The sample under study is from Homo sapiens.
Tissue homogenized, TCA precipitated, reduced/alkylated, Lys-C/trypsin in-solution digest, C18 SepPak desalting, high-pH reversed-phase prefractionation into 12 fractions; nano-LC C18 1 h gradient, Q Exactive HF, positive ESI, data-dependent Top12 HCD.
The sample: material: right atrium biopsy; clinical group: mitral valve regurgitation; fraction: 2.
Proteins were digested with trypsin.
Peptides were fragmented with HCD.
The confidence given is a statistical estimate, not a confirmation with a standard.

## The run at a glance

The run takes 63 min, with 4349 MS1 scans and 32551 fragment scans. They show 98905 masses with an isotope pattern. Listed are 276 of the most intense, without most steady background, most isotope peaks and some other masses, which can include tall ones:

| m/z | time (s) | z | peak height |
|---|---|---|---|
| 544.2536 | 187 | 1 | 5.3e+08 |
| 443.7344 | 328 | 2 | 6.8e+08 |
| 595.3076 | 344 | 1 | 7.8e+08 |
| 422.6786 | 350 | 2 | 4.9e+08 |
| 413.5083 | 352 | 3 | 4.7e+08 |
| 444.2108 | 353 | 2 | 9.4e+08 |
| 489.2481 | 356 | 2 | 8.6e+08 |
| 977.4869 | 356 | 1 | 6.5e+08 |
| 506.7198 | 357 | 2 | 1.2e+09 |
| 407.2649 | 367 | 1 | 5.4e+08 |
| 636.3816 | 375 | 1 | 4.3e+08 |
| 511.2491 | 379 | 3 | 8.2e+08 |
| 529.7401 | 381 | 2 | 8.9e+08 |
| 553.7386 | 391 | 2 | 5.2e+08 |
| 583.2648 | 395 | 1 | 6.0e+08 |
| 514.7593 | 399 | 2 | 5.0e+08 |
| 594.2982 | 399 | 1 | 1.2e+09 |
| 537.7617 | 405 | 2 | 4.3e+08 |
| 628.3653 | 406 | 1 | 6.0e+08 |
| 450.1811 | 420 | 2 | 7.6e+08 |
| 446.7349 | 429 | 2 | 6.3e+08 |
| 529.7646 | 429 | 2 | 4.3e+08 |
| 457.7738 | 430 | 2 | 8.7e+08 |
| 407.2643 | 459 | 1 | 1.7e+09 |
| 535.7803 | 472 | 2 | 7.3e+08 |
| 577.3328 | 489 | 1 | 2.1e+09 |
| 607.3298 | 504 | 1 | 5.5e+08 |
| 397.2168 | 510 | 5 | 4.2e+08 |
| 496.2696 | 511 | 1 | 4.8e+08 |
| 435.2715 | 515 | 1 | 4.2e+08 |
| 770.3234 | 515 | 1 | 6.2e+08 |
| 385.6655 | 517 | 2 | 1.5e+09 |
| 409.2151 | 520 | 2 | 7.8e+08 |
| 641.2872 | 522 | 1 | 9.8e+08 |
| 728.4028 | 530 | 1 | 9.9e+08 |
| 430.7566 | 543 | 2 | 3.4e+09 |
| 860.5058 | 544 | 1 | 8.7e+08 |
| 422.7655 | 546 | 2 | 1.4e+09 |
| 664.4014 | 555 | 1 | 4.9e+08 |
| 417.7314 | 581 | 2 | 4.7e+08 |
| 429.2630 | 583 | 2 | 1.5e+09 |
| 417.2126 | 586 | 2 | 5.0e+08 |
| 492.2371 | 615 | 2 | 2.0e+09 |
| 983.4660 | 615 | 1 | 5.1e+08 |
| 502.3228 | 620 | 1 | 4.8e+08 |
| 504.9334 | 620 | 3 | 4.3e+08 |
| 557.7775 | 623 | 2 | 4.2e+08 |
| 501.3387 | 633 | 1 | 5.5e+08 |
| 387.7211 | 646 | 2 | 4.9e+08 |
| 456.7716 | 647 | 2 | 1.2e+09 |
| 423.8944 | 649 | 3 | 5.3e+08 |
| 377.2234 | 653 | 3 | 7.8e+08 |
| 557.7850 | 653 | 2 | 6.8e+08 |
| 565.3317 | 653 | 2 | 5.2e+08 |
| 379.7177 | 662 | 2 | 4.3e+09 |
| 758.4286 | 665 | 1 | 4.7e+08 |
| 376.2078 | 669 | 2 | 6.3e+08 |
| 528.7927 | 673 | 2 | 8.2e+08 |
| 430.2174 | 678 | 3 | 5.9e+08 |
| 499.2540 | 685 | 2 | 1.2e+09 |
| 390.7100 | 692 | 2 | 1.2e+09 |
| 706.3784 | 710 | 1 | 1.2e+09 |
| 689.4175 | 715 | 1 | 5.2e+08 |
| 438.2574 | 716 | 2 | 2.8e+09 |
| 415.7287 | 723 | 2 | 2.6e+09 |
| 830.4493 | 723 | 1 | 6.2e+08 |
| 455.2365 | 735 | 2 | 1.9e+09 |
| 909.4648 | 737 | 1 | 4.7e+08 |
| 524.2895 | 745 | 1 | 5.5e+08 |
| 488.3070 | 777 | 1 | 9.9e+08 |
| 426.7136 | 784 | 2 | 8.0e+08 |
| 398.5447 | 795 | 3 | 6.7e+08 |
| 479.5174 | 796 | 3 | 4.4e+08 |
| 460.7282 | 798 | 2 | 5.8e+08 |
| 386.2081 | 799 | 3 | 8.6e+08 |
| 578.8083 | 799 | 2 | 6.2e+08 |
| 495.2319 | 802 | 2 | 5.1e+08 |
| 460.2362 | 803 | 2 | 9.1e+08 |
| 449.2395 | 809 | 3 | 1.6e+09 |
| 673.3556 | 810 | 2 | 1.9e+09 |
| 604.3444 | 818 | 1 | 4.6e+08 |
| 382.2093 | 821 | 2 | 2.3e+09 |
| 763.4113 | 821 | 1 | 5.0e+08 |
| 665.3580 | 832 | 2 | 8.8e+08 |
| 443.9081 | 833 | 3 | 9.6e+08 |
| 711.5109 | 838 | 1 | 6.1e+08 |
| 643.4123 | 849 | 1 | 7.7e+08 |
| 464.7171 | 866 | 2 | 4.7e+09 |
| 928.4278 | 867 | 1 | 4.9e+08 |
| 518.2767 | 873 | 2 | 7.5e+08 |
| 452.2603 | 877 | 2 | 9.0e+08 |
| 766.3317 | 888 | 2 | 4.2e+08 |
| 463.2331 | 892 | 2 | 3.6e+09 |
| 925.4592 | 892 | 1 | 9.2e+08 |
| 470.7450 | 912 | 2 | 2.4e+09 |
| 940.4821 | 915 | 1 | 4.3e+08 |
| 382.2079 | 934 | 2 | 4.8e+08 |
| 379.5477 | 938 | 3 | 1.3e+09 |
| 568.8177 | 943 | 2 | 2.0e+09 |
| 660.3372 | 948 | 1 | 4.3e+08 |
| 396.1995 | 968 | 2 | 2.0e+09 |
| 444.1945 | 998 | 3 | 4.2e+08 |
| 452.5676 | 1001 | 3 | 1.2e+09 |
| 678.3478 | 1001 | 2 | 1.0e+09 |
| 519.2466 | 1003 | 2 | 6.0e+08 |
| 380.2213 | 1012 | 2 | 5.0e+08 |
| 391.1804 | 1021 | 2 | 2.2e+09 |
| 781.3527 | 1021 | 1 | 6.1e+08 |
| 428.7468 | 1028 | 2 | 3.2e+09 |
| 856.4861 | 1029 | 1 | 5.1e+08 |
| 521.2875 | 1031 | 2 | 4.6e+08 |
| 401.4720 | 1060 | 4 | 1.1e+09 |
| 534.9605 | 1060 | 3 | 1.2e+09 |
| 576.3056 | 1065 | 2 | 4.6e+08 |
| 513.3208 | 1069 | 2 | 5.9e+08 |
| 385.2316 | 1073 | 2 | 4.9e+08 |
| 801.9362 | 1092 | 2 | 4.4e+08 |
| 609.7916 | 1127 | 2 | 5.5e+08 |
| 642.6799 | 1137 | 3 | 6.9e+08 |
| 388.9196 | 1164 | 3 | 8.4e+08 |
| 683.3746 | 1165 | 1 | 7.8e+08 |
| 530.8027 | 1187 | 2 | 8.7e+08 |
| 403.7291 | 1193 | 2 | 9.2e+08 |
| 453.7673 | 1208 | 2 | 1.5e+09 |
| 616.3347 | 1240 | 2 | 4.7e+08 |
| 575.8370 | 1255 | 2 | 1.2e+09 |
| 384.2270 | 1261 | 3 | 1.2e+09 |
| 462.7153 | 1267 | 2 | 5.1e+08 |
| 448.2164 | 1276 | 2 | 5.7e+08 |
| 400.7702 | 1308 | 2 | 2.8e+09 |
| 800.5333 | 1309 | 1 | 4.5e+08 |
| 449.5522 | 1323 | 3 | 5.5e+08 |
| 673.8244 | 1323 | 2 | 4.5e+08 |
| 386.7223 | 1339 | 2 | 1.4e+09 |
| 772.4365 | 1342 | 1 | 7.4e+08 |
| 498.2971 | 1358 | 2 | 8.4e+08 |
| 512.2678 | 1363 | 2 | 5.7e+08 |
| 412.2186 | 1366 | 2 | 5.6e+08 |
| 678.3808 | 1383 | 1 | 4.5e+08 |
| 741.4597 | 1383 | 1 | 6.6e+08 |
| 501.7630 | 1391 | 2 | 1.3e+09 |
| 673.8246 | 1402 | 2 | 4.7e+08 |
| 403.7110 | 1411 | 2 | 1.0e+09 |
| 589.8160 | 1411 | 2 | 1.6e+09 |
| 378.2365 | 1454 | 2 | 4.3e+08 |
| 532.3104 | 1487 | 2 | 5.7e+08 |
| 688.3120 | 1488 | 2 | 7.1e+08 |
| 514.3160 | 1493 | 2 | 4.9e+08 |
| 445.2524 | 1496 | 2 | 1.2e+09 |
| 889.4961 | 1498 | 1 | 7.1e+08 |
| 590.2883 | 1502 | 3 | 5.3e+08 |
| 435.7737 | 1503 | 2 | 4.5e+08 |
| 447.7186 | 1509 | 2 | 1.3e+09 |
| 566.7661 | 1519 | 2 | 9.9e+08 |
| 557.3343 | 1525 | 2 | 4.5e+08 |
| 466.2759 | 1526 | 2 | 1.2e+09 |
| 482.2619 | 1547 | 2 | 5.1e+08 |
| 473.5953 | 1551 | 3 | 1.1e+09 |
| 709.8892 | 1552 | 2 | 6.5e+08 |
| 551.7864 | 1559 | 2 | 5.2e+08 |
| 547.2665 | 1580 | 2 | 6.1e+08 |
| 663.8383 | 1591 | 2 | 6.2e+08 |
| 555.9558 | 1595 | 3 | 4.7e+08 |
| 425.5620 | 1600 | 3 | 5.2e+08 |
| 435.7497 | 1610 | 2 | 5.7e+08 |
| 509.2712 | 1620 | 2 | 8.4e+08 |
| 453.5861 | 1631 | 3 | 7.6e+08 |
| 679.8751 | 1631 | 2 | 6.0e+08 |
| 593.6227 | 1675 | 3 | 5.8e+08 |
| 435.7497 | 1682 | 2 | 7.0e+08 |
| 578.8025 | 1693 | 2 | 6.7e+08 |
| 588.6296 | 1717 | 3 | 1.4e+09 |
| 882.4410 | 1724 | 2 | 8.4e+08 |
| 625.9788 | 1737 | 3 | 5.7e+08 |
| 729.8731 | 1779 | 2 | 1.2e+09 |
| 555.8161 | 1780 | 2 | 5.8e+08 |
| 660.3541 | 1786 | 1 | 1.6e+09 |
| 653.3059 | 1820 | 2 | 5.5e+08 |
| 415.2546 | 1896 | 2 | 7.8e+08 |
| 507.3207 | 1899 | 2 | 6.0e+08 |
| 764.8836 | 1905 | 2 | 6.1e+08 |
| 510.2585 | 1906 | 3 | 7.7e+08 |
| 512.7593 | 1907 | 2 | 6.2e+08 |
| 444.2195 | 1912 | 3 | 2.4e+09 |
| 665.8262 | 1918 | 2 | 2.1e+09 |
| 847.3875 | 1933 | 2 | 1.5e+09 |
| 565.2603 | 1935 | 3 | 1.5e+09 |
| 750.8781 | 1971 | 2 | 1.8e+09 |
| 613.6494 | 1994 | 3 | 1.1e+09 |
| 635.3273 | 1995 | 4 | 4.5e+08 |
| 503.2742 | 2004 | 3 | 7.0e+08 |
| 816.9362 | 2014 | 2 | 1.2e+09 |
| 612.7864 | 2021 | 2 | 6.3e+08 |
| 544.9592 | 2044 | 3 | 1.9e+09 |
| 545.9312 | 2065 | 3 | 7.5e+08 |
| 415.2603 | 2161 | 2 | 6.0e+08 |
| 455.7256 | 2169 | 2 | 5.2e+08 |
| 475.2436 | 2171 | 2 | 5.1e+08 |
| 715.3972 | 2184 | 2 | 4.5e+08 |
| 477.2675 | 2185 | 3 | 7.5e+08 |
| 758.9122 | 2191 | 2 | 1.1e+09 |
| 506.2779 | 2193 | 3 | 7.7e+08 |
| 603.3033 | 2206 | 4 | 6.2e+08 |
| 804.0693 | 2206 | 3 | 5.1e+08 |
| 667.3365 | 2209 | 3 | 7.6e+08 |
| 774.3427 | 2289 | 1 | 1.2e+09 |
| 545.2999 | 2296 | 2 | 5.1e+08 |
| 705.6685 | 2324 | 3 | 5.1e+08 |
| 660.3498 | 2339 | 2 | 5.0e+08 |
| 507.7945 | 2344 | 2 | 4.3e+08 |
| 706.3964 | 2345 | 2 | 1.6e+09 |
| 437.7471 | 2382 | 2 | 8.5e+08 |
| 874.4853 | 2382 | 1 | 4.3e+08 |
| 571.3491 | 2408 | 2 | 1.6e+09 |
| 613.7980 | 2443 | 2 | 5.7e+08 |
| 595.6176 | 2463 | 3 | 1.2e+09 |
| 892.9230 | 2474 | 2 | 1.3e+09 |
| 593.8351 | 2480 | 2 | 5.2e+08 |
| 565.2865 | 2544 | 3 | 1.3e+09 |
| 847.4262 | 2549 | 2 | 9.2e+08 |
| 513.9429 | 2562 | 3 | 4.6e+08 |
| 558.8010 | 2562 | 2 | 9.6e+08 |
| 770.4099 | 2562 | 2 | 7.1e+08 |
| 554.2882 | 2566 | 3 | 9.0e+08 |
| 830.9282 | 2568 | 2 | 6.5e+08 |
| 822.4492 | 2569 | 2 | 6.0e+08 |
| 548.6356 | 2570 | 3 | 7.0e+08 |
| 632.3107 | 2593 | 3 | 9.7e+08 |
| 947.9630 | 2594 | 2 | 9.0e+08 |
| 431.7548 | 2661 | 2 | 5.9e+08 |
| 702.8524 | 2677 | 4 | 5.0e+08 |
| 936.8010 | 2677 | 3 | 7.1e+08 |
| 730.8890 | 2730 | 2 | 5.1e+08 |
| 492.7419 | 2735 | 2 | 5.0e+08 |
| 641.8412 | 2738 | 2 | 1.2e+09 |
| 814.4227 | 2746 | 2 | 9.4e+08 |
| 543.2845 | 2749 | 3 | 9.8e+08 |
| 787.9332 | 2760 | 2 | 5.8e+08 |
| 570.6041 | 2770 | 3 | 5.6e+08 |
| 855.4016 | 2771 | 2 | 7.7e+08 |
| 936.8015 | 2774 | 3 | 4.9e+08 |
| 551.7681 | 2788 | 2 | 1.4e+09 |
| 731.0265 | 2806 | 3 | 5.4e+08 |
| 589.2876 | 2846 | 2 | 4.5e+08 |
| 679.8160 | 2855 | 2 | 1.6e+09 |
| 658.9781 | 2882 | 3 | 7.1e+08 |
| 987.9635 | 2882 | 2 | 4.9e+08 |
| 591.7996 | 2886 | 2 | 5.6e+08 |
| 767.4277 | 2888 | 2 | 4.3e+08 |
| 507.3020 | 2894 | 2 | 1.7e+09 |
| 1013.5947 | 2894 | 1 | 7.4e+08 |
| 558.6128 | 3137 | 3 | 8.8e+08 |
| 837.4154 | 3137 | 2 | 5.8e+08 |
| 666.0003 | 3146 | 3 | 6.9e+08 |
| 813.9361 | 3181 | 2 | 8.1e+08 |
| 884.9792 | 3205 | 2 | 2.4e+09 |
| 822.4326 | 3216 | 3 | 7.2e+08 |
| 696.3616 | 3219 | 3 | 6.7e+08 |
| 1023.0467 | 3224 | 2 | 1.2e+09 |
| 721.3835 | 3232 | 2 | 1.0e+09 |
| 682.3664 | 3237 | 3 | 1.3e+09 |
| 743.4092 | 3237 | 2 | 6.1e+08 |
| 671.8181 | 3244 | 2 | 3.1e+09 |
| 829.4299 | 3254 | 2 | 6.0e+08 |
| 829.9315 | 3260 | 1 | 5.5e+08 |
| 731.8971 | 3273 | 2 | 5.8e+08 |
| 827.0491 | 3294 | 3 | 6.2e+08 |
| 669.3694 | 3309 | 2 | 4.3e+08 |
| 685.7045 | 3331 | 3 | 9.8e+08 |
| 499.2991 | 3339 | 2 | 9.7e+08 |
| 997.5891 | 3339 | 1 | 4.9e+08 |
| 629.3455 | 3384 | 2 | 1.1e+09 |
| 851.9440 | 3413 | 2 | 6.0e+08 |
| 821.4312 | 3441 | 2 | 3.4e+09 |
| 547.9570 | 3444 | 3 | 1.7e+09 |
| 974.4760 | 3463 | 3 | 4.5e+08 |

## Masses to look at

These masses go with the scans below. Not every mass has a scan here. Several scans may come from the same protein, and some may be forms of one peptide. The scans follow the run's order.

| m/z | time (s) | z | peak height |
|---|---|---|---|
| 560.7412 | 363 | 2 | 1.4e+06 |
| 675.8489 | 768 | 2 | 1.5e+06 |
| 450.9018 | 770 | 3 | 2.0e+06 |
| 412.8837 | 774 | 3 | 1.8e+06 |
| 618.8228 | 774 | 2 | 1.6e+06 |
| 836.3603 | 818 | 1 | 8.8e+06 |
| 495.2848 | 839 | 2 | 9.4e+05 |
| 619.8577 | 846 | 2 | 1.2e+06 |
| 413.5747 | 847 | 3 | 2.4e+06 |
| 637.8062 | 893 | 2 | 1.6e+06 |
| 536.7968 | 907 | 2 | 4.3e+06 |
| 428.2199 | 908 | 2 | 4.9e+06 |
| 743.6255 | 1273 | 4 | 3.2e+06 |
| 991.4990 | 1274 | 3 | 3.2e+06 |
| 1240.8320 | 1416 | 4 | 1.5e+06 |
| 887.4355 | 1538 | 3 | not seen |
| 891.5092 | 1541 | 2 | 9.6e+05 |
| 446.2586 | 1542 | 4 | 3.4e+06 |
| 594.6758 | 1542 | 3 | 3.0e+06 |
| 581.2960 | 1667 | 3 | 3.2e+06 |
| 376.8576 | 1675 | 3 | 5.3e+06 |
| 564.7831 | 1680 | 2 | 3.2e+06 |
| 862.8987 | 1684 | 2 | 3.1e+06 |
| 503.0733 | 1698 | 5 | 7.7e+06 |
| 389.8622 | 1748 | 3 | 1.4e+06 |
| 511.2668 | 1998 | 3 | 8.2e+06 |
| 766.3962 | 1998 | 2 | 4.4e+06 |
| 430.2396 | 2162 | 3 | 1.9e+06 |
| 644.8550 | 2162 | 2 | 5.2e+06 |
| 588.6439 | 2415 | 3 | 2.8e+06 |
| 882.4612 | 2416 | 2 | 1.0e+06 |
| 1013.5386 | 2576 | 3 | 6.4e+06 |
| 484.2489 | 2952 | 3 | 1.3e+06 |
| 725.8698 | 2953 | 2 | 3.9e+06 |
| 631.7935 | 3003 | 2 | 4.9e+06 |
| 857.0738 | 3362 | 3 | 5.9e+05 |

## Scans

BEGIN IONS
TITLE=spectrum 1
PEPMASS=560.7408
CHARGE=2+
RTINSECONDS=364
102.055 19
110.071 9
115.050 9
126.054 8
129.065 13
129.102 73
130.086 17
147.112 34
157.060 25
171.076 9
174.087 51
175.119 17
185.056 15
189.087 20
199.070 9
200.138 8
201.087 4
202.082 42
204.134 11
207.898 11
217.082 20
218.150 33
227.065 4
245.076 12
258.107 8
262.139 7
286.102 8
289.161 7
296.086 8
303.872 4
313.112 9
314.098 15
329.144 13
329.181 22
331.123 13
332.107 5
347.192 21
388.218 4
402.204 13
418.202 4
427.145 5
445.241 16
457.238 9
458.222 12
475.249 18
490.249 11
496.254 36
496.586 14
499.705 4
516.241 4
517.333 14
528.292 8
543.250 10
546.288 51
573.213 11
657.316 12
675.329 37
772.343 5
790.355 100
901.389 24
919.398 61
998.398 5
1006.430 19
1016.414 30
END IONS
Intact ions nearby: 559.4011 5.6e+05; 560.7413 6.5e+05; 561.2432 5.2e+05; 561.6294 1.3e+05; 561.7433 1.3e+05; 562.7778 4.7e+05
Matched peaks:
147.112: y1
218.150: y2
347.192: y3
475.249: y4
546.288: y5
675.329: y6
790.355: y7
919.398: y8
1006.430: y9
202.082: b2
331.123: b3
129.102: y1-18
130.086: y1-17
200.138: y2-18
329.181: y3-18
457.238: y4-18
458.222: y4-17
657.316: y6-18
772.343: y7-18
901.389: y8-18
185.056: b2-17
313.112: b3-18
314.098: b3-17
174.087: a2
189.087: internal SE-28
199.070: internal SE-18
201.087: internal EA
217.082: internal SE
227.065: internal ED-18
245.076: internal ED
258.107: internal QE
329.144: internal EAQ
332.107: internal SED
102.055: E immonium
Ranking:
1. NSEDEAQEAK (prob. 99%)

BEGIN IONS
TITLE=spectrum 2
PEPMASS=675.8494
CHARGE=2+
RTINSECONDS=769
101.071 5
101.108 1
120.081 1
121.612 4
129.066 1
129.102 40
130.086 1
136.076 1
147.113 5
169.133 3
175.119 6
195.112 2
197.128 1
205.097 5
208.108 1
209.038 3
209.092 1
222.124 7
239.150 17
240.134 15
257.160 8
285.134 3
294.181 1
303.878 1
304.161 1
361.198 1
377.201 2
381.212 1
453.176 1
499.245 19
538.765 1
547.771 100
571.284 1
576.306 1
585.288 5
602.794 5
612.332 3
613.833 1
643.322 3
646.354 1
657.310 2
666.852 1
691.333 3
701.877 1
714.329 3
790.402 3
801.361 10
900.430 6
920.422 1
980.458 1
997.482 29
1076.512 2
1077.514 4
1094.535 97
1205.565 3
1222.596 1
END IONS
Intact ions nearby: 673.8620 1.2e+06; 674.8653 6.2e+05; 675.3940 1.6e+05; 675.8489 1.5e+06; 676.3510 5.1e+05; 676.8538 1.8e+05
Matched peaks:
175.119: y1
361.198: y2
585.288: y4
714.329: y5
801.361: y6
900.430: y7
997.482: y8
499.245: y8^2+
1094.535: y9
547.771: y9^2+
1222.596: y10
257.160: b2
980.458: y8-17
1077.514: y9-17
538.765: y9-18^2+
1205.565: y10-17
602.794: y10-18^2+
239.150: b2-18
240.134: b2-17
101.108: a1
169.133: internal PV-28
195.112: internal PP
197.128: internal PV
294.181: internal PPV
381.212: internal PPVS
101.071: Q immonium
Ranking:
1. KQPPVSESHWR (prob. 99%)

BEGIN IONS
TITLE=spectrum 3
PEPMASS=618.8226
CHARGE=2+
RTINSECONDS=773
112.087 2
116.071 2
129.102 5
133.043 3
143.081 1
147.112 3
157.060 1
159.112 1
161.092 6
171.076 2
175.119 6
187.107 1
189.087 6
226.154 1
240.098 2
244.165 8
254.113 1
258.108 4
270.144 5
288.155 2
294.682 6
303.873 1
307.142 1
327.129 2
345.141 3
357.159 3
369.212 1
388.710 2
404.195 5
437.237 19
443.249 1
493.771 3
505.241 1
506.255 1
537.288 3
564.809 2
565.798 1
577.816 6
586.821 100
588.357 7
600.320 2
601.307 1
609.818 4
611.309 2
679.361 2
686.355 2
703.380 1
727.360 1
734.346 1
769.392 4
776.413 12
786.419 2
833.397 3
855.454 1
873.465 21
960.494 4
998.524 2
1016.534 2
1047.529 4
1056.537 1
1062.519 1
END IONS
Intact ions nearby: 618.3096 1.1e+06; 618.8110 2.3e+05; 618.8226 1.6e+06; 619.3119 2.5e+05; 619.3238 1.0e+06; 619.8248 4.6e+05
Matched peaks:
175.119: y1
588.357: y5
294.682: y5^2+
703.380: y6
187.107: b2
288.155: b3
1062.519: b10
686.355: y6-17
786.419: y7-64
833.397: y7-17
270.144: b3-18
369.212: b4-18
998.524: b10-64
159.112: a2
586.821: precursor-64^2+
609.818: precursor-18^2+
112.087: R-17 immonium
Ranking:
1. VSTVM(ox)DTVGRR (prob. 90%)
Likely co-fragmented peptide: TSSSPPSSSASLK (2+, m/z 618.31): y1 147.112, b2 189.087, y7 679.361, y8 776.413, y9 873.465, y10 960.494, y11 1047.529

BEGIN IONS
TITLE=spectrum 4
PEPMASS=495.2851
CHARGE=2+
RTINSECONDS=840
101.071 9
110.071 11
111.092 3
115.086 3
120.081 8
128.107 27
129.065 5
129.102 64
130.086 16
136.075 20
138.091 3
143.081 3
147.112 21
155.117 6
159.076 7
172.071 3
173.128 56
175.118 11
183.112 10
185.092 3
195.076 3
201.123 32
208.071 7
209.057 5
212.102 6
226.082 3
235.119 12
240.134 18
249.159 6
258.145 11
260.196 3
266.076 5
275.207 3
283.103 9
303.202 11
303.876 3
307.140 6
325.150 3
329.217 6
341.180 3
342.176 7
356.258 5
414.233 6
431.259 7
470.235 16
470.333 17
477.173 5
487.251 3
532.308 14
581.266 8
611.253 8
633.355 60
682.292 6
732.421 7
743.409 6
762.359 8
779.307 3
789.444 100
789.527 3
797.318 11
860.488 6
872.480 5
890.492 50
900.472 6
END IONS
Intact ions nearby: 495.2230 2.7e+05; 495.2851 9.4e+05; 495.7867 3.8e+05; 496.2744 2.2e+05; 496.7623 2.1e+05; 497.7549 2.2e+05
Matched peaks:
147.112: y1
303.202: y3
431.259: y4
532.308: y5
633.355: y6
732.421: y7
789.444: y8
890.492: y9
201.123: b2
258.145: b3
129.102: y1-18
130.086: y1-17
414.233: y4-17
872.480: y9-18
183.112: b2-18
240.134: b3-18
173.128: a2
159.076: internal TG
101.071: Q immonium
Ranking:
1. VTGVTTQGVK (prob. 99%)

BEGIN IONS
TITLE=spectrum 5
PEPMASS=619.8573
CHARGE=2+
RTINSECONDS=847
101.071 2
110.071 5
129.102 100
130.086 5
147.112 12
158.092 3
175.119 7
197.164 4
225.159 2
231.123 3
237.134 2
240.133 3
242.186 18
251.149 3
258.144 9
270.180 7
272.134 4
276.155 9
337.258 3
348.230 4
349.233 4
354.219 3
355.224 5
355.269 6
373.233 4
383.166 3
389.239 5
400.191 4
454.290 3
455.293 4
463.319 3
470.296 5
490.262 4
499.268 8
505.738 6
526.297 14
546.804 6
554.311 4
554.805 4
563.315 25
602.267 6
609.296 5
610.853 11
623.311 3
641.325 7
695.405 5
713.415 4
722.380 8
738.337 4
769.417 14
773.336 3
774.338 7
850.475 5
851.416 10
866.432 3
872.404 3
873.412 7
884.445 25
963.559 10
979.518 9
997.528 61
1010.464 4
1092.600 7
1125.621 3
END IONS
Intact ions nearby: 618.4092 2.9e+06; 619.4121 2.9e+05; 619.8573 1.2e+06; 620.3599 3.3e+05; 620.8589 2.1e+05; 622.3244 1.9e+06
Matched peaks:
147.112: y1
276.155: y2
389.239: y3
526.297: y4
641.325: y5
769.417: y6
884.445: y7
997.528: y8
499.268: y8^2+
1125.621: y9
563.315: y9^2+
242.186: b2
355.269: b3
470.296: b4
713.415: b6
850.475: b7
963.559: b8
1092.600: b9
546.804: b9^2+
129.102: y1-18
130.086: y1-17
258.144: y2-18
623.311: y5-18
866.432: y7-18
979.518: y8-18
490.262: y8-18^2+
554.311: y9-18^2+
554.805: y9-17^2+
225.159: b2-17
337.258: b3-18
695.405: b6-18
610.853: precursor-18^2+
251.149: internal HL
110.071: H immonium
Ranking:
1. LKLDKDHLEK (prob. 99%)

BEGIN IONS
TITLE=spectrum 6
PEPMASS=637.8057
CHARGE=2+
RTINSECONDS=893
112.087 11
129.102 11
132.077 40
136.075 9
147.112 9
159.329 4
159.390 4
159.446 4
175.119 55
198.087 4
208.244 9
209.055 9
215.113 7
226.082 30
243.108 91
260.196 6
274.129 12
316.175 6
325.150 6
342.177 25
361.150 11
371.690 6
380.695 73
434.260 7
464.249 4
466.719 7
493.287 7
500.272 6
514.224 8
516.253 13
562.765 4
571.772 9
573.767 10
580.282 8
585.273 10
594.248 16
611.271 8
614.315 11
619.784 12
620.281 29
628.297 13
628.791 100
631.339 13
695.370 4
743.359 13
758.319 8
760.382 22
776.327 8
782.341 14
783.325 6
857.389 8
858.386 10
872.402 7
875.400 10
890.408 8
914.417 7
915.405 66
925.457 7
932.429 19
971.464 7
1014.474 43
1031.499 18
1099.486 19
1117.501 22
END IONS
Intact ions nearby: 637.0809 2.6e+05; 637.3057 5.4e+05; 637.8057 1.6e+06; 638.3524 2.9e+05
Matched peaks:
175.119: y1
631.339: y4
760.382: y5
380.695: y5^2+
932.429: y7
466.719: y7^2+
1031.499: y8
516.253: y8^2+
580.282: y9^2+
243.108: b2
342.177: b3
514.224: b5
1099.486: b9
500.272: y3-17
614.315: y4-17
743.359: y5-17
371.690: y5-18^2+
858.386: y6-17
914.417: y7-18
915.405: y7-17
1014.474: y8-17
571.772: y9-17^2+
226.082: b2-17
325.150: b3-17
215.113: a2
628.297: precursor-18^2+
628.791: precursor-17^2+
112.087: R-17 immonium
Ranking:
1. NQVGDENWRR with an M+1 precursor (prob. 99%)

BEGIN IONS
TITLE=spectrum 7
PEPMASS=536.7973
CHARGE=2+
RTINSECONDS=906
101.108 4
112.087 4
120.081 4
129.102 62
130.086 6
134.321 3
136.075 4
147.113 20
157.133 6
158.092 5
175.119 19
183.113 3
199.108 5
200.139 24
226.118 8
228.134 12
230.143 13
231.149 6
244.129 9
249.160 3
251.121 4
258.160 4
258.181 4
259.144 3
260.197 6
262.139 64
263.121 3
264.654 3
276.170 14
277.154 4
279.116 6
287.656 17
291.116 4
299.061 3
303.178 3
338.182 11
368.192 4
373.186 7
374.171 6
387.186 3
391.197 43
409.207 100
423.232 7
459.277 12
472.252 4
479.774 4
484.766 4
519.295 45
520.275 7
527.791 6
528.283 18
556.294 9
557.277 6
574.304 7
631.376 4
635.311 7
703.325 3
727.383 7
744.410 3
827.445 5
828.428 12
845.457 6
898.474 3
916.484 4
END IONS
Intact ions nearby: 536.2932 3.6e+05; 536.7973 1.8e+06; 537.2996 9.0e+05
Matched peaks: no assignments
Ranking: no peptide assigned

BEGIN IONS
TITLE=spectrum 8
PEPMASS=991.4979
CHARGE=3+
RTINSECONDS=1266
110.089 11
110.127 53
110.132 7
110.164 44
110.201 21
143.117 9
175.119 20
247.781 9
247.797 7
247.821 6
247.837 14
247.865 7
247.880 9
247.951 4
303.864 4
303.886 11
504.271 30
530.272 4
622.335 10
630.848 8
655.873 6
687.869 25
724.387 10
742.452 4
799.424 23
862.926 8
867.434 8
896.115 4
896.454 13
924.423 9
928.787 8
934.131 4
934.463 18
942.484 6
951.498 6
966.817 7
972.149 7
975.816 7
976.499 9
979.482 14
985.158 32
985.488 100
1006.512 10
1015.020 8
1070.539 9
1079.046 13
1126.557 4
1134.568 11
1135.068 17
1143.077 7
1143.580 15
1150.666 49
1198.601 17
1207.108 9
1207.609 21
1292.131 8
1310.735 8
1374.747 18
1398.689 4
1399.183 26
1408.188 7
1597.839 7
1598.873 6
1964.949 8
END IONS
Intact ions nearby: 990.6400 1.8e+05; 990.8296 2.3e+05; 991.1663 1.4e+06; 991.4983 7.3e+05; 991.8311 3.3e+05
Matched peaks:
175.119: y1
504.271: y8^2+
630.848: y10^2+
1015.020: y16^2+
1079.046: y17^2+
1143.077: y18^2+
1207.108: y19^2+
896.115: y21^3+
934.131: y22^3+
1398.689: b23^2+
622.335: y10-17^2+
942.484: y15-17^2+
1006.512: y16-17^2+
1134.568: y18-17^2+
1198.601: y19-17^2+
924.423: b8-18
143.117: a2
985.158: precursor-17^3+
896.454: y21^3+ 13C
934.463: y22^3+ 13C
985.488: precursor-17^3+ 13C
1135.068: y18-17^2+ 13C
1143.580: y18^2+ 13C
1207.609: y19^2+ 13C
1399.183: b23^2+ 13C
Ranking:
1. GLNSWQQQQQQQQQPRPPPRQQER with an M+2 precursor (prob. 90%)

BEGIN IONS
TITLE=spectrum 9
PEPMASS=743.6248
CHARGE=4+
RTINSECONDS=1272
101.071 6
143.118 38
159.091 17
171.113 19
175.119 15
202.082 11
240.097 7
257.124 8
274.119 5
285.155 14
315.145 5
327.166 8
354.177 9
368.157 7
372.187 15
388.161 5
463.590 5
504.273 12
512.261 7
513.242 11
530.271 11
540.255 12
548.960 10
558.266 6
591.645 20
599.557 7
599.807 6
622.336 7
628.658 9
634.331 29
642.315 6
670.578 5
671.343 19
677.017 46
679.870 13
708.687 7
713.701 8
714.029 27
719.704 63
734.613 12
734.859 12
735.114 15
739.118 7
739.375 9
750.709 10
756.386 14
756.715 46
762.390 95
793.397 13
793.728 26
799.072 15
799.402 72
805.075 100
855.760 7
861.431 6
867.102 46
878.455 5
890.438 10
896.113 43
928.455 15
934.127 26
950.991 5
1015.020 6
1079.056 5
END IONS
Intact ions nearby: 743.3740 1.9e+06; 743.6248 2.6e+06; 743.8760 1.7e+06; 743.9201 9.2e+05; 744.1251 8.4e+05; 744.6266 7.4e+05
Matched peaks:
175.119: y1
504.273: y8^2+
463.590: y11^3+
548.960: y13^3+
591.645: y14^3+
950.991: y15^2+
634.331: y15^3+
1015.020: y16^2+
677.017: y16^3+
1079.056: y17^2+
719.704: y17^3+
762.390: y18^3+
805.075: y19^3+
867.102: y20^3+
896.113: y21^3+
934.127: y22^3+
171.113: b2
285.155: b3
372.187: b4
558.266: b5
622.336: y10-17^2+
878.455: y14-17^2+
354.177: b4-18
540.255: b5-18
143.118: a2
530.271: a5
739.118: precursor-17^4+
202.082: internal NS
257.124: internal QQ
274.119: internal SW
315.145: internal WQ
388.161: internal NSW
513.242: internal QQQQ
101.071: Q immonium
159.091: W immonium
739.375: precursor-17^4+ 13C
Ranking:
1. GLNSWQQQQQQQQQPRPPPRQQER with an M+1 precursor (prob. 98%)

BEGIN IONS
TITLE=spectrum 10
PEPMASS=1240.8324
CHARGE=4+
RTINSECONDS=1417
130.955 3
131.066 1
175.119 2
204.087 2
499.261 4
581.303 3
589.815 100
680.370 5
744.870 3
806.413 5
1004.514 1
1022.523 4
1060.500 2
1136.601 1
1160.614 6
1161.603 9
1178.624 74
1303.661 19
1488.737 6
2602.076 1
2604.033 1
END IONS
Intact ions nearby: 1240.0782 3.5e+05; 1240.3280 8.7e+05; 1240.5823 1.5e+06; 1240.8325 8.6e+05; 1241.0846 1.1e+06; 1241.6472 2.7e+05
Matched peaks: no assignments
Ranking: not identified

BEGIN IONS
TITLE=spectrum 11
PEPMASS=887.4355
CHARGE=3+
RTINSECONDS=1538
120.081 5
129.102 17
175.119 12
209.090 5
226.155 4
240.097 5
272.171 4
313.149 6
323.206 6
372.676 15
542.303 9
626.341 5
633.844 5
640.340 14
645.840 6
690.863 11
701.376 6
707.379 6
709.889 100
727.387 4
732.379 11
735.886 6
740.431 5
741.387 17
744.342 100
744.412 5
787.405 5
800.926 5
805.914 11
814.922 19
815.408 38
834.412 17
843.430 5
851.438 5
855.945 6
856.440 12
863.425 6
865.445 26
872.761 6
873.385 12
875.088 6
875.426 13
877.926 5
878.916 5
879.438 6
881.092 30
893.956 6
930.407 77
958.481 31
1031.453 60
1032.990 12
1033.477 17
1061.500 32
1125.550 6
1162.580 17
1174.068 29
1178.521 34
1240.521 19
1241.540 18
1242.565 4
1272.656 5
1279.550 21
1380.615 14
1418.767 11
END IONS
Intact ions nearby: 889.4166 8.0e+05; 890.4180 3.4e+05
Matched peaks:
175.119: y1
272.171: y2
744.342: y6
372.676: y6^2+
873.385: y7
930.407: y8
1031.453: y9
1178.521: y10
1380.615: y12
1032.990: y19^2+
1061.500: y20^2+
1125.550: y21^2+
1174.068: y22^2+
834.412: y24^3+
863.425: y25^3+
313.149: b4
640.340: b14^2+
690.863: b15^2+
741.387: b16^2+
814.922: b17^2+
865.445: b18^2+
893.956: b19^2+
958.481: b20^2+
732.379: b16-18^2+
805.914: b17-18^2+
856.440: b18-18^2+
881.092: precursor-18^3+
226.155: internal PK
323.206: internal PPK
120.081: F immonium
Ranking:
1. ASGPPKGPSRASSVTTFTGEPNTC(cam)PR with an M+1 precursor (prob. 99%)

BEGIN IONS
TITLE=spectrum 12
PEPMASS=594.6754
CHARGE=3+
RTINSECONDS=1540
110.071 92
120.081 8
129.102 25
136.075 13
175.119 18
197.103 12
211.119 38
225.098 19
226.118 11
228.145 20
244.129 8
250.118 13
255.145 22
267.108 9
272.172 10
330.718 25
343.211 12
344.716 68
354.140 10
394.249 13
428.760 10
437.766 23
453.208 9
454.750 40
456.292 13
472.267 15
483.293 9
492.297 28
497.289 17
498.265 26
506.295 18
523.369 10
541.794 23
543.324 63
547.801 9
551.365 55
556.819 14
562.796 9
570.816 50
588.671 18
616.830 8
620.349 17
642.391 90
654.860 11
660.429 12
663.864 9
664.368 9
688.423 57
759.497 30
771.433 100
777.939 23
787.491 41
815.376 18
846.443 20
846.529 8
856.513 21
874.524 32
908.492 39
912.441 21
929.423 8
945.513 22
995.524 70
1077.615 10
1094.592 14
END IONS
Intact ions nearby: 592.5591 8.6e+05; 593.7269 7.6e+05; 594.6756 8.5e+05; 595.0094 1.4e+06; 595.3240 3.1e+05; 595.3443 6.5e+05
Matched peaks:
175.119: y1
272.172: y2
343.211: y3
456.292: y4
543.324: y5
642.391: y6
771.433: y7
908.492: y8
454.750: y8^2+
995.524: y9
498.265: y9^2+
1094.592: y10
547.801: y10^2+
777.939: y14^2+
228.145: b2
551.365: b5
688.423: b6
344.716: b6^2+
787.491: b7
394.249: b7^2+
874.524: b8
437.766: b8^2+
506.295: b9^2+
570.816: b10^2+
620.349: b11^2+
663.864: b12^2+
255.145: y2-17
211.119: b2-17
856.513: b8-18
428.760: b8-18^2+
497.289: b9-18^2+
654.860: b12-18^2+
523.369: a5
660.429: a6
759.497: a7
846.529: a8
588.671: precursor-18^3+
197.103: internal SH-28
225.098: internal SH
267.108: internal HE
354.140: internal SHE
453.208: internal VSHE
110.071: H immonium
664.368: b12^2+ 13C
Ranking:
1. ARPILHVSHEVSIAPR (prob. 99%)

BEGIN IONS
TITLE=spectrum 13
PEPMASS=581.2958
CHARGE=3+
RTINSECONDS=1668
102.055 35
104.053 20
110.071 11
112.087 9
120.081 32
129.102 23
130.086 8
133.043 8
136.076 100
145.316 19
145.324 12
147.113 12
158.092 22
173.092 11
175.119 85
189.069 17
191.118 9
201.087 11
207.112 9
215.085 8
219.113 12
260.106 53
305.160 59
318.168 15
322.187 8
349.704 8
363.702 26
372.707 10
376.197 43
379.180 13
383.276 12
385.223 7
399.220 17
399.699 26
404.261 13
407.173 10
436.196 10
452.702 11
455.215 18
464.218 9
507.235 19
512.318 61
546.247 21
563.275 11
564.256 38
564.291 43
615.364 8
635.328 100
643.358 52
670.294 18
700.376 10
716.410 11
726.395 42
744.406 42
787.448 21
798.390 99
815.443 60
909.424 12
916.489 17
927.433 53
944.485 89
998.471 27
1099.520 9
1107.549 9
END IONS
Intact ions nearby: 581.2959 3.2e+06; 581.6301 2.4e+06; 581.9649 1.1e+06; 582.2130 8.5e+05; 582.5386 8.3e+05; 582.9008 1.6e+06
Matched peaks:
147.113: y1
404.261: y3
564.291: y4
635.328: y5
318.168: y5^2+
798.390: y6
399.699: y6^2+
927.433: y7
464.218: y7^2+
998.471: y8
1099.520: y9
383.276: b3
512.318: b4
643.358: b5
322.187: b5^2+
744.406: b6
372.707: b6^2+
815.443: b7
944.485: b8
1107.549: b9
129.102: y1-18
130.086: y1-17
909.424: y7-18
455.215: y7-18^2+
726.395: b6-18
363.702: b6-18^2+
399.220: b7-18^2+
615.364: a5
716.410: a6
787.448: a7
916.489: a8
173.092: internal TA
201.087: internal AE
102.055: E immonium
104.053: M immonium
112.087: R-17 immonium
133.043: C(cam) immonium
136.076: Y immonium
Ranking:
1. RLIEMTAEYAC(cam)TRK (prob. 99%)

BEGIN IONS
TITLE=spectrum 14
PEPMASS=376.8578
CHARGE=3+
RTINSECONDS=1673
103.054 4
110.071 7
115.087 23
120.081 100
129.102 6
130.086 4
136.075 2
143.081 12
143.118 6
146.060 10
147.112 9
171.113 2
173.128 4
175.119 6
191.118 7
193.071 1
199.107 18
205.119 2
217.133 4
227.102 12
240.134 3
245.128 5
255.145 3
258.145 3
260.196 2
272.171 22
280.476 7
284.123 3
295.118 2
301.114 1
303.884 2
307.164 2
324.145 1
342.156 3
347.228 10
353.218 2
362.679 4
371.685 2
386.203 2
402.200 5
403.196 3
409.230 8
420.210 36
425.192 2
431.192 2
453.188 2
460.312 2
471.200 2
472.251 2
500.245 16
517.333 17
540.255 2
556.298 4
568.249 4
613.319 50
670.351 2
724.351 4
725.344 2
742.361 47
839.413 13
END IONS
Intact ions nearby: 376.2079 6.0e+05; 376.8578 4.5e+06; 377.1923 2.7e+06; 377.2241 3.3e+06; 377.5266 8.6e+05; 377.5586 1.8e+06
Matched peaks:
175.119: y1
272.171: y2
409.230: y3
205.119: y3^2+
556.298: y4
613.319: y5
307.164: y5^2+
742.361: y6
371.685: y6^2+
839.413: y7
420.210: y7^2+
280.476: y7^3+
143.081: b2
255.145: y2-17
724.351: y6-18
362.679: y6-18^2+
115.087: a2
199.107: internal PE-28
217.133: internal FP-28
227.102: internal PE
245.128: internal FP
284.123: internal PEG
342.156: internal GFH
431.192: internal FPEG
471.200: internal EGFH
568.249: internal PEGFH
110.071: H immonium
120.081: F immonium
Ranking:
1. AAFPEGFHPR (prob. 99%)
Likely co-fragmented peptide: KADAGGLGISIK (3+, m/z 377.22): y1 147.112, y2 260.196, y3 347.228, b4 386.203, y4 460.312, b6 500.245, y5 517.333, b8 670.351

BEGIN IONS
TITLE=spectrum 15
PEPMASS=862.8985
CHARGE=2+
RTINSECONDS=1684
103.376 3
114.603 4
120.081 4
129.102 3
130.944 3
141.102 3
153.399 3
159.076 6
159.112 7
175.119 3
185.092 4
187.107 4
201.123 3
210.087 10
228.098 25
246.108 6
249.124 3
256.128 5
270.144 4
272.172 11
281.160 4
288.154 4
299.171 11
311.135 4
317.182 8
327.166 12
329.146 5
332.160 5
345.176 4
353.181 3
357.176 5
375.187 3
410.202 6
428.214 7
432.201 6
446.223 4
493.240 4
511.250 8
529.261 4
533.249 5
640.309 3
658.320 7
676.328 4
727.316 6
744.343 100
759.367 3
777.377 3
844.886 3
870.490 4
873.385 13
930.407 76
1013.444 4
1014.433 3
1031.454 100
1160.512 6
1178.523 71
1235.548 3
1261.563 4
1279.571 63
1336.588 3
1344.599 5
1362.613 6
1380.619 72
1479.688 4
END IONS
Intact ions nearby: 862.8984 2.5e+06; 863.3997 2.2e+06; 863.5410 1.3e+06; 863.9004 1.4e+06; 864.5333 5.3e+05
Matched peaks:
175.119: y1
272.172: y2
432.201: y3
533.249: y4
744.343: y6
873.385: y7
930.407: y8
1031.454: y9
1178.523: y10
1279.571: y11
1380.619: y12
1479.688: y13
159.076: b2
246.108: b3
345.176: b4
446.223: b5
727.316: y6-17
1013.444: y9-18
1014.433: y9-17
1160.512: y10-18
1261.563: y11-18
1362.613: y12-18
228.098: b3-18
327.166: b4-18
428.214: b5-18
529.261: b6-18
676.328: b7-18
777.377: b8-18
317.182: a4
159.112: internal SV-28
187.107: internal SV
201.123: internal VT
249.124: internal TF
270.144: internal SVT-18
288.154: internal SVT
375.187: internal SSVT
120.081: F immonium
Ranking:
1. ASSVTTFTGEPNTC(cam)PR (prob. 99%)

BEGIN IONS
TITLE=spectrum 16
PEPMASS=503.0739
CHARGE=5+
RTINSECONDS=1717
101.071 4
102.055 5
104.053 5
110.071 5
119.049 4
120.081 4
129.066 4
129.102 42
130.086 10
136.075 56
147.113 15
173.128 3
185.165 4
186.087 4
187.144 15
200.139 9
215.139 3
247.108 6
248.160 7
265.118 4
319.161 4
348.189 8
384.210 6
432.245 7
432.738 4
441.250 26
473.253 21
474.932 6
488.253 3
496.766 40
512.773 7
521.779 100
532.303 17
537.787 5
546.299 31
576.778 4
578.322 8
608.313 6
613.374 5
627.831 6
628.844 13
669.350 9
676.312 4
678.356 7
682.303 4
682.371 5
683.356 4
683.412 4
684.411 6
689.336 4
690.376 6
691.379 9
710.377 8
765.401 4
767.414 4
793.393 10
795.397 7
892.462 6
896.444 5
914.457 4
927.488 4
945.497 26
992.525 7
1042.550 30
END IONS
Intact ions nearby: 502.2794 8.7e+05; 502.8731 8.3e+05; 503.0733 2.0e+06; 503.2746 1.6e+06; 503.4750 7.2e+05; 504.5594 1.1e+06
Matched peaks: no assignments
Ranking: not identified

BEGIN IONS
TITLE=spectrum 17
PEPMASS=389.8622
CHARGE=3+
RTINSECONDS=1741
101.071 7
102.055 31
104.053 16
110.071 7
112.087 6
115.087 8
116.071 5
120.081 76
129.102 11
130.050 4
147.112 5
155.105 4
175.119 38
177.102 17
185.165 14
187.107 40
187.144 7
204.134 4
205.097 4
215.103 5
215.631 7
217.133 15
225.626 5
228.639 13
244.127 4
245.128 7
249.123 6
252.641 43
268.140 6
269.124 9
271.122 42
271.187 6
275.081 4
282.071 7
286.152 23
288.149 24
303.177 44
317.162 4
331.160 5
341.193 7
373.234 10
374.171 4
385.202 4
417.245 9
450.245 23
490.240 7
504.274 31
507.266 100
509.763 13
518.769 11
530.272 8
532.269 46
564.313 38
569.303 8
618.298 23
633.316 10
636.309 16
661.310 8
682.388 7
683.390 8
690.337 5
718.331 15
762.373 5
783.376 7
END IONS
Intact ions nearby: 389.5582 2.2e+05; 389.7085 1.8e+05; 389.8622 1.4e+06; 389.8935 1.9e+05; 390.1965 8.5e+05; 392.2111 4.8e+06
Matched peaks:
175.119: y1
303.177: y2
450.245: y3
225.626: y3^2+
507.266: y4
636.309: y5
783.376: y6
518.769: y8^2+
288.149: b2
385.202: b3
532.269: b4
661.310: b5
331.160: b5^2+
718.331: b6
286.152: y2-17
490.240: y4-17
618.298: y5-18
509.763: y8-18^2+
271.122: b2-17
504.274: a4
633.316: a5
690.337: a6
177.102: internal GF-28
205.097: internal GF
217.133: internal PF-28
245.128: internal PF
374.171: internal PFE
530.272: internal RPFE
101.071: Q immonium
102.055: E immonium
104.053: M immonium
112.087: R-17 immonium
120.081: F immonium
Ranking:
1. MRPFEGFQR (prob. 99%)

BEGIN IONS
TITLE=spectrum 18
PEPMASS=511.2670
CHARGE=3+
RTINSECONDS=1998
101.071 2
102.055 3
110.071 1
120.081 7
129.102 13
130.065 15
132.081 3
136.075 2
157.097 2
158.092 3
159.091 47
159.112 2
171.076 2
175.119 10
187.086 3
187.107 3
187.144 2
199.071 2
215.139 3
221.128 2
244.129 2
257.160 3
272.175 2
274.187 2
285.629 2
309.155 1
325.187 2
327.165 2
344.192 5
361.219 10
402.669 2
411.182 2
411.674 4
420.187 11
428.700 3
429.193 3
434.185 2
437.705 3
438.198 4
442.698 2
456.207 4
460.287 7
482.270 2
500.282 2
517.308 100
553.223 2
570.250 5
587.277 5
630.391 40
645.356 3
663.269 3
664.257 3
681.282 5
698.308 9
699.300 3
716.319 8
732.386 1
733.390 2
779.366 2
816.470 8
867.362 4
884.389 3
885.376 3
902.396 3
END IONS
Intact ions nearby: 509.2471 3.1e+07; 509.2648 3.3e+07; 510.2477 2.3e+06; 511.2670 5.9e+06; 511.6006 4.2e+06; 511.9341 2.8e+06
Matched peaks:
175.119: y1
274.187: y2
361.219: y3
460.287: y4
517.308: y5
630.391: y6
816.470: y7
716.319: b6
902.396: b7
158.092: y1-17
257.160: y2-17
344.192: y3-17
500.282: y5-17
199.071: b2-18
327.165: b3-18
456.207: b4-18
570.250: b5-18
285.629: b5-18^2+
698.308: b6-18
884.389: b7-18
885.376: b7-17
442.698: b7-18^2+
102.055: a1
129.102: internal GV-28
157.097: internal GV
159.112: internal VS-28
187.107: internal VS
244.129: internal GVS
101.071: Q immonium
159.091: W immonium
Ranking:
1. ESKENQWLGVSVR (prob. 99%)

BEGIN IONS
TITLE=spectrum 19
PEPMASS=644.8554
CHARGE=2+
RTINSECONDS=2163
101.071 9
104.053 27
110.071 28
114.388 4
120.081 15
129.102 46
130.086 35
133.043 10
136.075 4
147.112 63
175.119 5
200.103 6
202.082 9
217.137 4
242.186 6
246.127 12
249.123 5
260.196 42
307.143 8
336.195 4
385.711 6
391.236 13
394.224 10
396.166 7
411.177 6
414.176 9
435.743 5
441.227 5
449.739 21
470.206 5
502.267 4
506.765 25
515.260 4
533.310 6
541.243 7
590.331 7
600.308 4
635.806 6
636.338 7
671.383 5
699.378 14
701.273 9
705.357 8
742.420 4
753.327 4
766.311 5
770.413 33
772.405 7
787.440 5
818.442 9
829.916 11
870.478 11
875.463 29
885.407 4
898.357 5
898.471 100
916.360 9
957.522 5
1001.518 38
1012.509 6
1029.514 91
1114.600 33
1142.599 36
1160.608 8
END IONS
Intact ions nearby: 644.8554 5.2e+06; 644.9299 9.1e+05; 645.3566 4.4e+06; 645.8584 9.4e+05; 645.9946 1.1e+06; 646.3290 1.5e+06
Matched peaks:
147.112: y1
260.196: y2
391.236: y3
590.331: y5
818.442: y7
202.082: b2
600.308: b5
699.378: b6
770.413: b7
385.711: b7^2+
898.471: b8
449.739: b8^2+
1029.514: b9
515.260: b9^2+
1142.599: b10
129.102: y1-18
130.086: y1-17
242.186: y2-18
502.267: y4-17
957.522: y8-17
441.227: b8-17^2+
671.383: a6
742.420: a7
870.478: a8
1001.518: a9
1114.600: a10
636.338: precursor-17^2+
200.103: internal AQ
101.071: Q immonium
104.053: M immonium
Ranking:
1. SNLREVAQMLK (prob. 99%)
Likely co-fragmented peptide: EFHGLGDC(cam)IIK (2+, m/z 644.82): b3 414.176, y4 533.310, y6 705.357, y8 875.463, b8 916.360

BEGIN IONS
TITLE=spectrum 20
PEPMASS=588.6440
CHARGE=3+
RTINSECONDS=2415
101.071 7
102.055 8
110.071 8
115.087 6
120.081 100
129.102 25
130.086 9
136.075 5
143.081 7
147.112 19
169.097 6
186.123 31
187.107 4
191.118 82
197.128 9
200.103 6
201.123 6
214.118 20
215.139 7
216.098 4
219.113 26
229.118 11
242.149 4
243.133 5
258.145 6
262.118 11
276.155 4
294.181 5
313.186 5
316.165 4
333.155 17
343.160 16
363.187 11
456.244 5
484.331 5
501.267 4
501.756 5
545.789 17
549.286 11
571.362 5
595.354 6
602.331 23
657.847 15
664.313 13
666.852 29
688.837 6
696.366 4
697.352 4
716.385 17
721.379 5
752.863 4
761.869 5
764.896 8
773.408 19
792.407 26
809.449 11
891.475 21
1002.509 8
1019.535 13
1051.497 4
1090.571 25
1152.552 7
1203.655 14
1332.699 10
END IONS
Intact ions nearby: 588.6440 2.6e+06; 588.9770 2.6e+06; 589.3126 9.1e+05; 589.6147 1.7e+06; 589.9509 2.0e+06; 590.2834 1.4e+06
Matched peaks:
147.112: y1
276.155: y2
363.187: y3
549.286: y5
664.313: y6
792.407: y7
891.475: y8
1019.535: y9
1090.571: y10
545.789: y10^2+
1203.655: y11
602.331: y11^2+
1332.699: y12
666.852: y12^2+
716.385: y13^2+
773.408: y14^2+
219.113: b2
333.155: b3
129.102: y1-18
130.086: y1-17
258.145: y2-18
1002.509: y9-17
501.267: y9-18^2+
501.756: y9-17^2+
657.847: y12-18^2+
764.896: y14-17^2+
191.118: a2
169.097: internal SV-18
186.123: internal NV-28
187.107: internal SV
200.103: internal AQ
201.123: internal VE-28
214.118: internal NV
215.139: internal EL-28
229.118: internal VE
243.133: internal EL
262.118: internal FN
313.186: internal LAQ
343.160: internal NVE
456.244: internal NVEL
101.071: Q immonium
102.055: E immonium
120.081: F immonium
Ranking:
1. AFNVELAQVKDSVSEK (prob. 99%)

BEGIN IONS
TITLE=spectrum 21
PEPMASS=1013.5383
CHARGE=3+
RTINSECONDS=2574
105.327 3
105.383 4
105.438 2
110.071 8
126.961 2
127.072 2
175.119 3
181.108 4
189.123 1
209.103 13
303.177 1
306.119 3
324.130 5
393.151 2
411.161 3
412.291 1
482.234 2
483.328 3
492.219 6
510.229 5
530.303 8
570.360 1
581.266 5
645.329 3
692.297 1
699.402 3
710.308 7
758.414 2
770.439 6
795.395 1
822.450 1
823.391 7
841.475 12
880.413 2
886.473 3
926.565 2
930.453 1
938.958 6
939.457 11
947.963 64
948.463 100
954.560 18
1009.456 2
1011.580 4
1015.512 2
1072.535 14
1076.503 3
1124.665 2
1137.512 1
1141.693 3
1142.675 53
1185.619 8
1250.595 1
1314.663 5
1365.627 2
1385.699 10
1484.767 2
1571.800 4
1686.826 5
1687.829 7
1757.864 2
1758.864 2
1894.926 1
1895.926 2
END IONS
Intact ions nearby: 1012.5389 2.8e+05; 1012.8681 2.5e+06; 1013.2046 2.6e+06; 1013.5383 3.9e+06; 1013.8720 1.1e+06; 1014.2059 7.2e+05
Matched peaks: no assignments
Ranking: unassigned

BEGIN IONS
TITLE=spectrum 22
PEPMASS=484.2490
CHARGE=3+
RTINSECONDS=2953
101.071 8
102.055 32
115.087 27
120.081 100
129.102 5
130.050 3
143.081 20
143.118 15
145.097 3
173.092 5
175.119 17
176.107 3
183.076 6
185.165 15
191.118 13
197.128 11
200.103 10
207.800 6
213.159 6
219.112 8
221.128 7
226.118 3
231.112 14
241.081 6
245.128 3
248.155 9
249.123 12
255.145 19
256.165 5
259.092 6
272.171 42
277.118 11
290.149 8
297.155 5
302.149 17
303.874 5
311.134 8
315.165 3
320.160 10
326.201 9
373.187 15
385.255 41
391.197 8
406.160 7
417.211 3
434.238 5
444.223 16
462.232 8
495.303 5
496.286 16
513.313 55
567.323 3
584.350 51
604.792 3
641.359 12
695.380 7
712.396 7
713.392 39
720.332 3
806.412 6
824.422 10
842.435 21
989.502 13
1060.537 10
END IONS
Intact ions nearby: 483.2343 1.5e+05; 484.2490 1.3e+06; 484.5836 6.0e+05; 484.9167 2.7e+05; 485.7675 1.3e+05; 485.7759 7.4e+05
Matched peaks:
175.119: y1
272.171: y2
385.255: y3
513.313: y4
584.350: y5
713.392: y6
842.435: y7
989.502: y8
1060.537: y9
143.081: b2
290.149: b3
391.197: b4
462.232: b5
255.145: y2-17
495.303: y4-18
496.286: y4-17
567.323: y5-17
695.380: y6-18
824.422: y7-18
373.187: b4-18
444.223: b5-18
720.332: b7-18
115.087: a2
434.238: a5
145.097: internal TA-28
173.092: internal TA
191.118: internal AF-28
200.103: internal AQ
219.112: internal AF
221.128: internal FT-28
231.112: internal FT-18
241.081: internal EE-18
249.123: internal FT
259.092: internal EE
277.118: internal FE
302.149: internal AFT-18
320.160: internal AFT
406.160: internal FEE
101.071: Q immonium
102.055: E immonium
120.081: F immonium
Ranking:
1. AAFTAFEEAQLPR (prob. 99%)

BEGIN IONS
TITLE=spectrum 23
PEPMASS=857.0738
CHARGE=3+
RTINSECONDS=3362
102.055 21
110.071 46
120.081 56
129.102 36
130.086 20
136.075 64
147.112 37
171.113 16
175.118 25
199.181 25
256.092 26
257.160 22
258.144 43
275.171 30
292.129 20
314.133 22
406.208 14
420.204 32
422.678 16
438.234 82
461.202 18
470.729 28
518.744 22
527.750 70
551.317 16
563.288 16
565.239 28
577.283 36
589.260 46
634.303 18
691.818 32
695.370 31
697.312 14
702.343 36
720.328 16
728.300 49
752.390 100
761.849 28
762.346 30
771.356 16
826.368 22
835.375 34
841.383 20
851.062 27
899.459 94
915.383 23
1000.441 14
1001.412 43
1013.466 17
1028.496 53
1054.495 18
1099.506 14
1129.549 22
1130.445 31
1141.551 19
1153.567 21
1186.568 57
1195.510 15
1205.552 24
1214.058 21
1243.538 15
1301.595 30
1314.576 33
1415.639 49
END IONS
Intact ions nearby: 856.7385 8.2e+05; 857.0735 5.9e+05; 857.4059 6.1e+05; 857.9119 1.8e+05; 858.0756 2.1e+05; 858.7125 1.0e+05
Matched peaks:
175.118: y1
565.239: y4
728.300: y5
841.383: y6
1001.412: y7
1130.445: y8
1243.538: y9
1314.576: y10
1141.551: b10
199.181: a2
851.062: precursor-17^3+
102.055: E immonium
136.075: Y immonium
Ranking:
1. IIPDQDQLM(ox)AIALEC(cam)IYTC(cam)ER with an M+1 precursor (prob. 85%)

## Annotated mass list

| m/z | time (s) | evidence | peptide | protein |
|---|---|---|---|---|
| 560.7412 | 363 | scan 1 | NSEDEAQEAK | NBAS |
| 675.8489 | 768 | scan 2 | KQPPVSESHWR | NBAS |
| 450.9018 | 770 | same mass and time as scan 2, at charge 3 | KQPPVSESHWR | NBAS |
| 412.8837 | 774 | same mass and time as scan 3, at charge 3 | VSTVM(ox)DTVGRR | ACAD9 |
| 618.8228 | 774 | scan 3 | VSTVM(ox)DTVGRR | ACAD9 |
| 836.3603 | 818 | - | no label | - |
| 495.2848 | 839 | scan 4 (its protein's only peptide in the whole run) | VTGVTTQGVK | F8 (rests on one peptide) |
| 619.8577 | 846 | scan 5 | LKLDKDHLEK | WARS2 |
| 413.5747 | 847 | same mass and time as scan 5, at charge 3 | LKLDKDHLEK | WARS2 |
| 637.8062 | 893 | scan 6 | NQVGDENWRR with an M+1 precursor | TNPO1 |
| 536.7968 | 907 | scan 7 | no label | - |
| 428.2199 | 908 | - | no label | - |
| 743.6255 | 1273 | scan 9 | GLNSWQQQQQQQQQPRPPPRQQER with an M+1 precursor | TNS1 |
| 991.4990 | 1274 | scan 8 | GLNSWQQQQQQQQQPRPPPRQQER with an M+2 precursor | TNS1 |
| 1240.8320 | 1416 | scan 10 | no label | - |
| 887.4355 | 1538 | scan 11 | ASGPPKGPSRASSVTTFTGEPNTC(cam)PR with an M+1 precursor | CRIP2 |
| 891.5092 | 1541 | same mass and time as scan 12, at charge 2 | ARPILHVSHEVSIAPR | ITGA7 |
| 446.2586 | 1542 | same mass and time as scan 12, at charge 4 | ARPILHVSHEVSIAPR | ITGA7 |
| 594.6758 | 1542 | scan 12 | ARPILHVSHEVSIAPR | ITGA7 |
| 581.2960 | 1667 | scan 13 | RLIEMTAEYAC(cam)TRK | ACAD9 |
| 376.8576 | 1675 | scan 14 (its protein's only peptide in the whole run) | AAFPEGFHPR | LIPE (rests on one peptide) |
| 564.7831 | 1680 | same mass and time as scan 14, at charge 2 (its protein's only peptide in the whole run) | AAFPEGFHPR | LIPE (rests on one peptide) |
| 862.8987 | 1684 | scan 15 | ASSVTTFTGEPNTC(cam)PR | CRIP2 |
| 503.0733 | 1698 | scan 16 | no label | - |
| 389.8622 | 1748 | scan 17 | MRPFEGFQR | HNRNPUL1 |
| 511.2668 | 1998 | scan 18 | ESKENQWLGVSVR | ITGA7 |
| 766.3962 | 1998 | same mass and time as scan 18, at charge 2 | ESKENQWLGVSVR | ITGA7 |
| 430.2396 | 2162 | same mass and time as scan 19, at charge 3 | SNLREVAQMLK | TNS1 |
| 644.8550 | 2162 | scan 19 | SNLREVAQMLK | TNS1 |
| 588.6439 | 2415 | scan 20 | AFNVELAQVKDSVSEK | NDUFAF6 |
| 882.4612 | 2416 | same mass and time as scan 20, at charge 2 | AFNVELAQVKDSVSEK | NDUFAF6 |
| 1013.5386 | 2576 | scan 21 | no label | - |
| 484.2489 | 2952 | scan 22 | AAFTAFEEAQLPR | CCDC124 |
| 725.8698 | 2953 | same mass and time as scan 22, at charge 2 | AAFTAFEEAQLPR | CCDC124 |
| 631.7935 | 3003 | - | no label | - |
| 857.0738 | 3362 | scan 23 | IIPDQDQLM(ox)AIALEC(cam)IYTC(cam)ER with an M+1 precursor | NBAS |

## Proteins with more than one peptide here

- Scans 1, 2 and 23: 3 peptides of NBAS subunit of NRZ tethering complex (NBAS, A2RRP1). These scans cover residues 984-1004, 1086-1096 and 1936-1945 of its 2371 residues.
- Scans 3 and 13: 2 peptides of Complex I assembly factor ACAD9, mitochondrial (ACAD9, Q9H845). These scans cover residues 317-330 and 460-470 of its 621 residues.
- Scans 8, 9 and 19: 2 peptides of Tensin-1 (TNS1, Q9HBL0). These scans cover residues 163-173 and 771-794 of its 1839 residues.
- Scans 11 and 15: 2 peptides of Cysteine-rich protein 2 (CRIP2, P52943). These scans cover residues 103-128 of its 208 residues.
- Scans 12 and 18: 2 peptides of Integrin alpha-7 (ITGA7, Q13683). These scans cover residues 117-129 and 515-530 of its 1181 residues.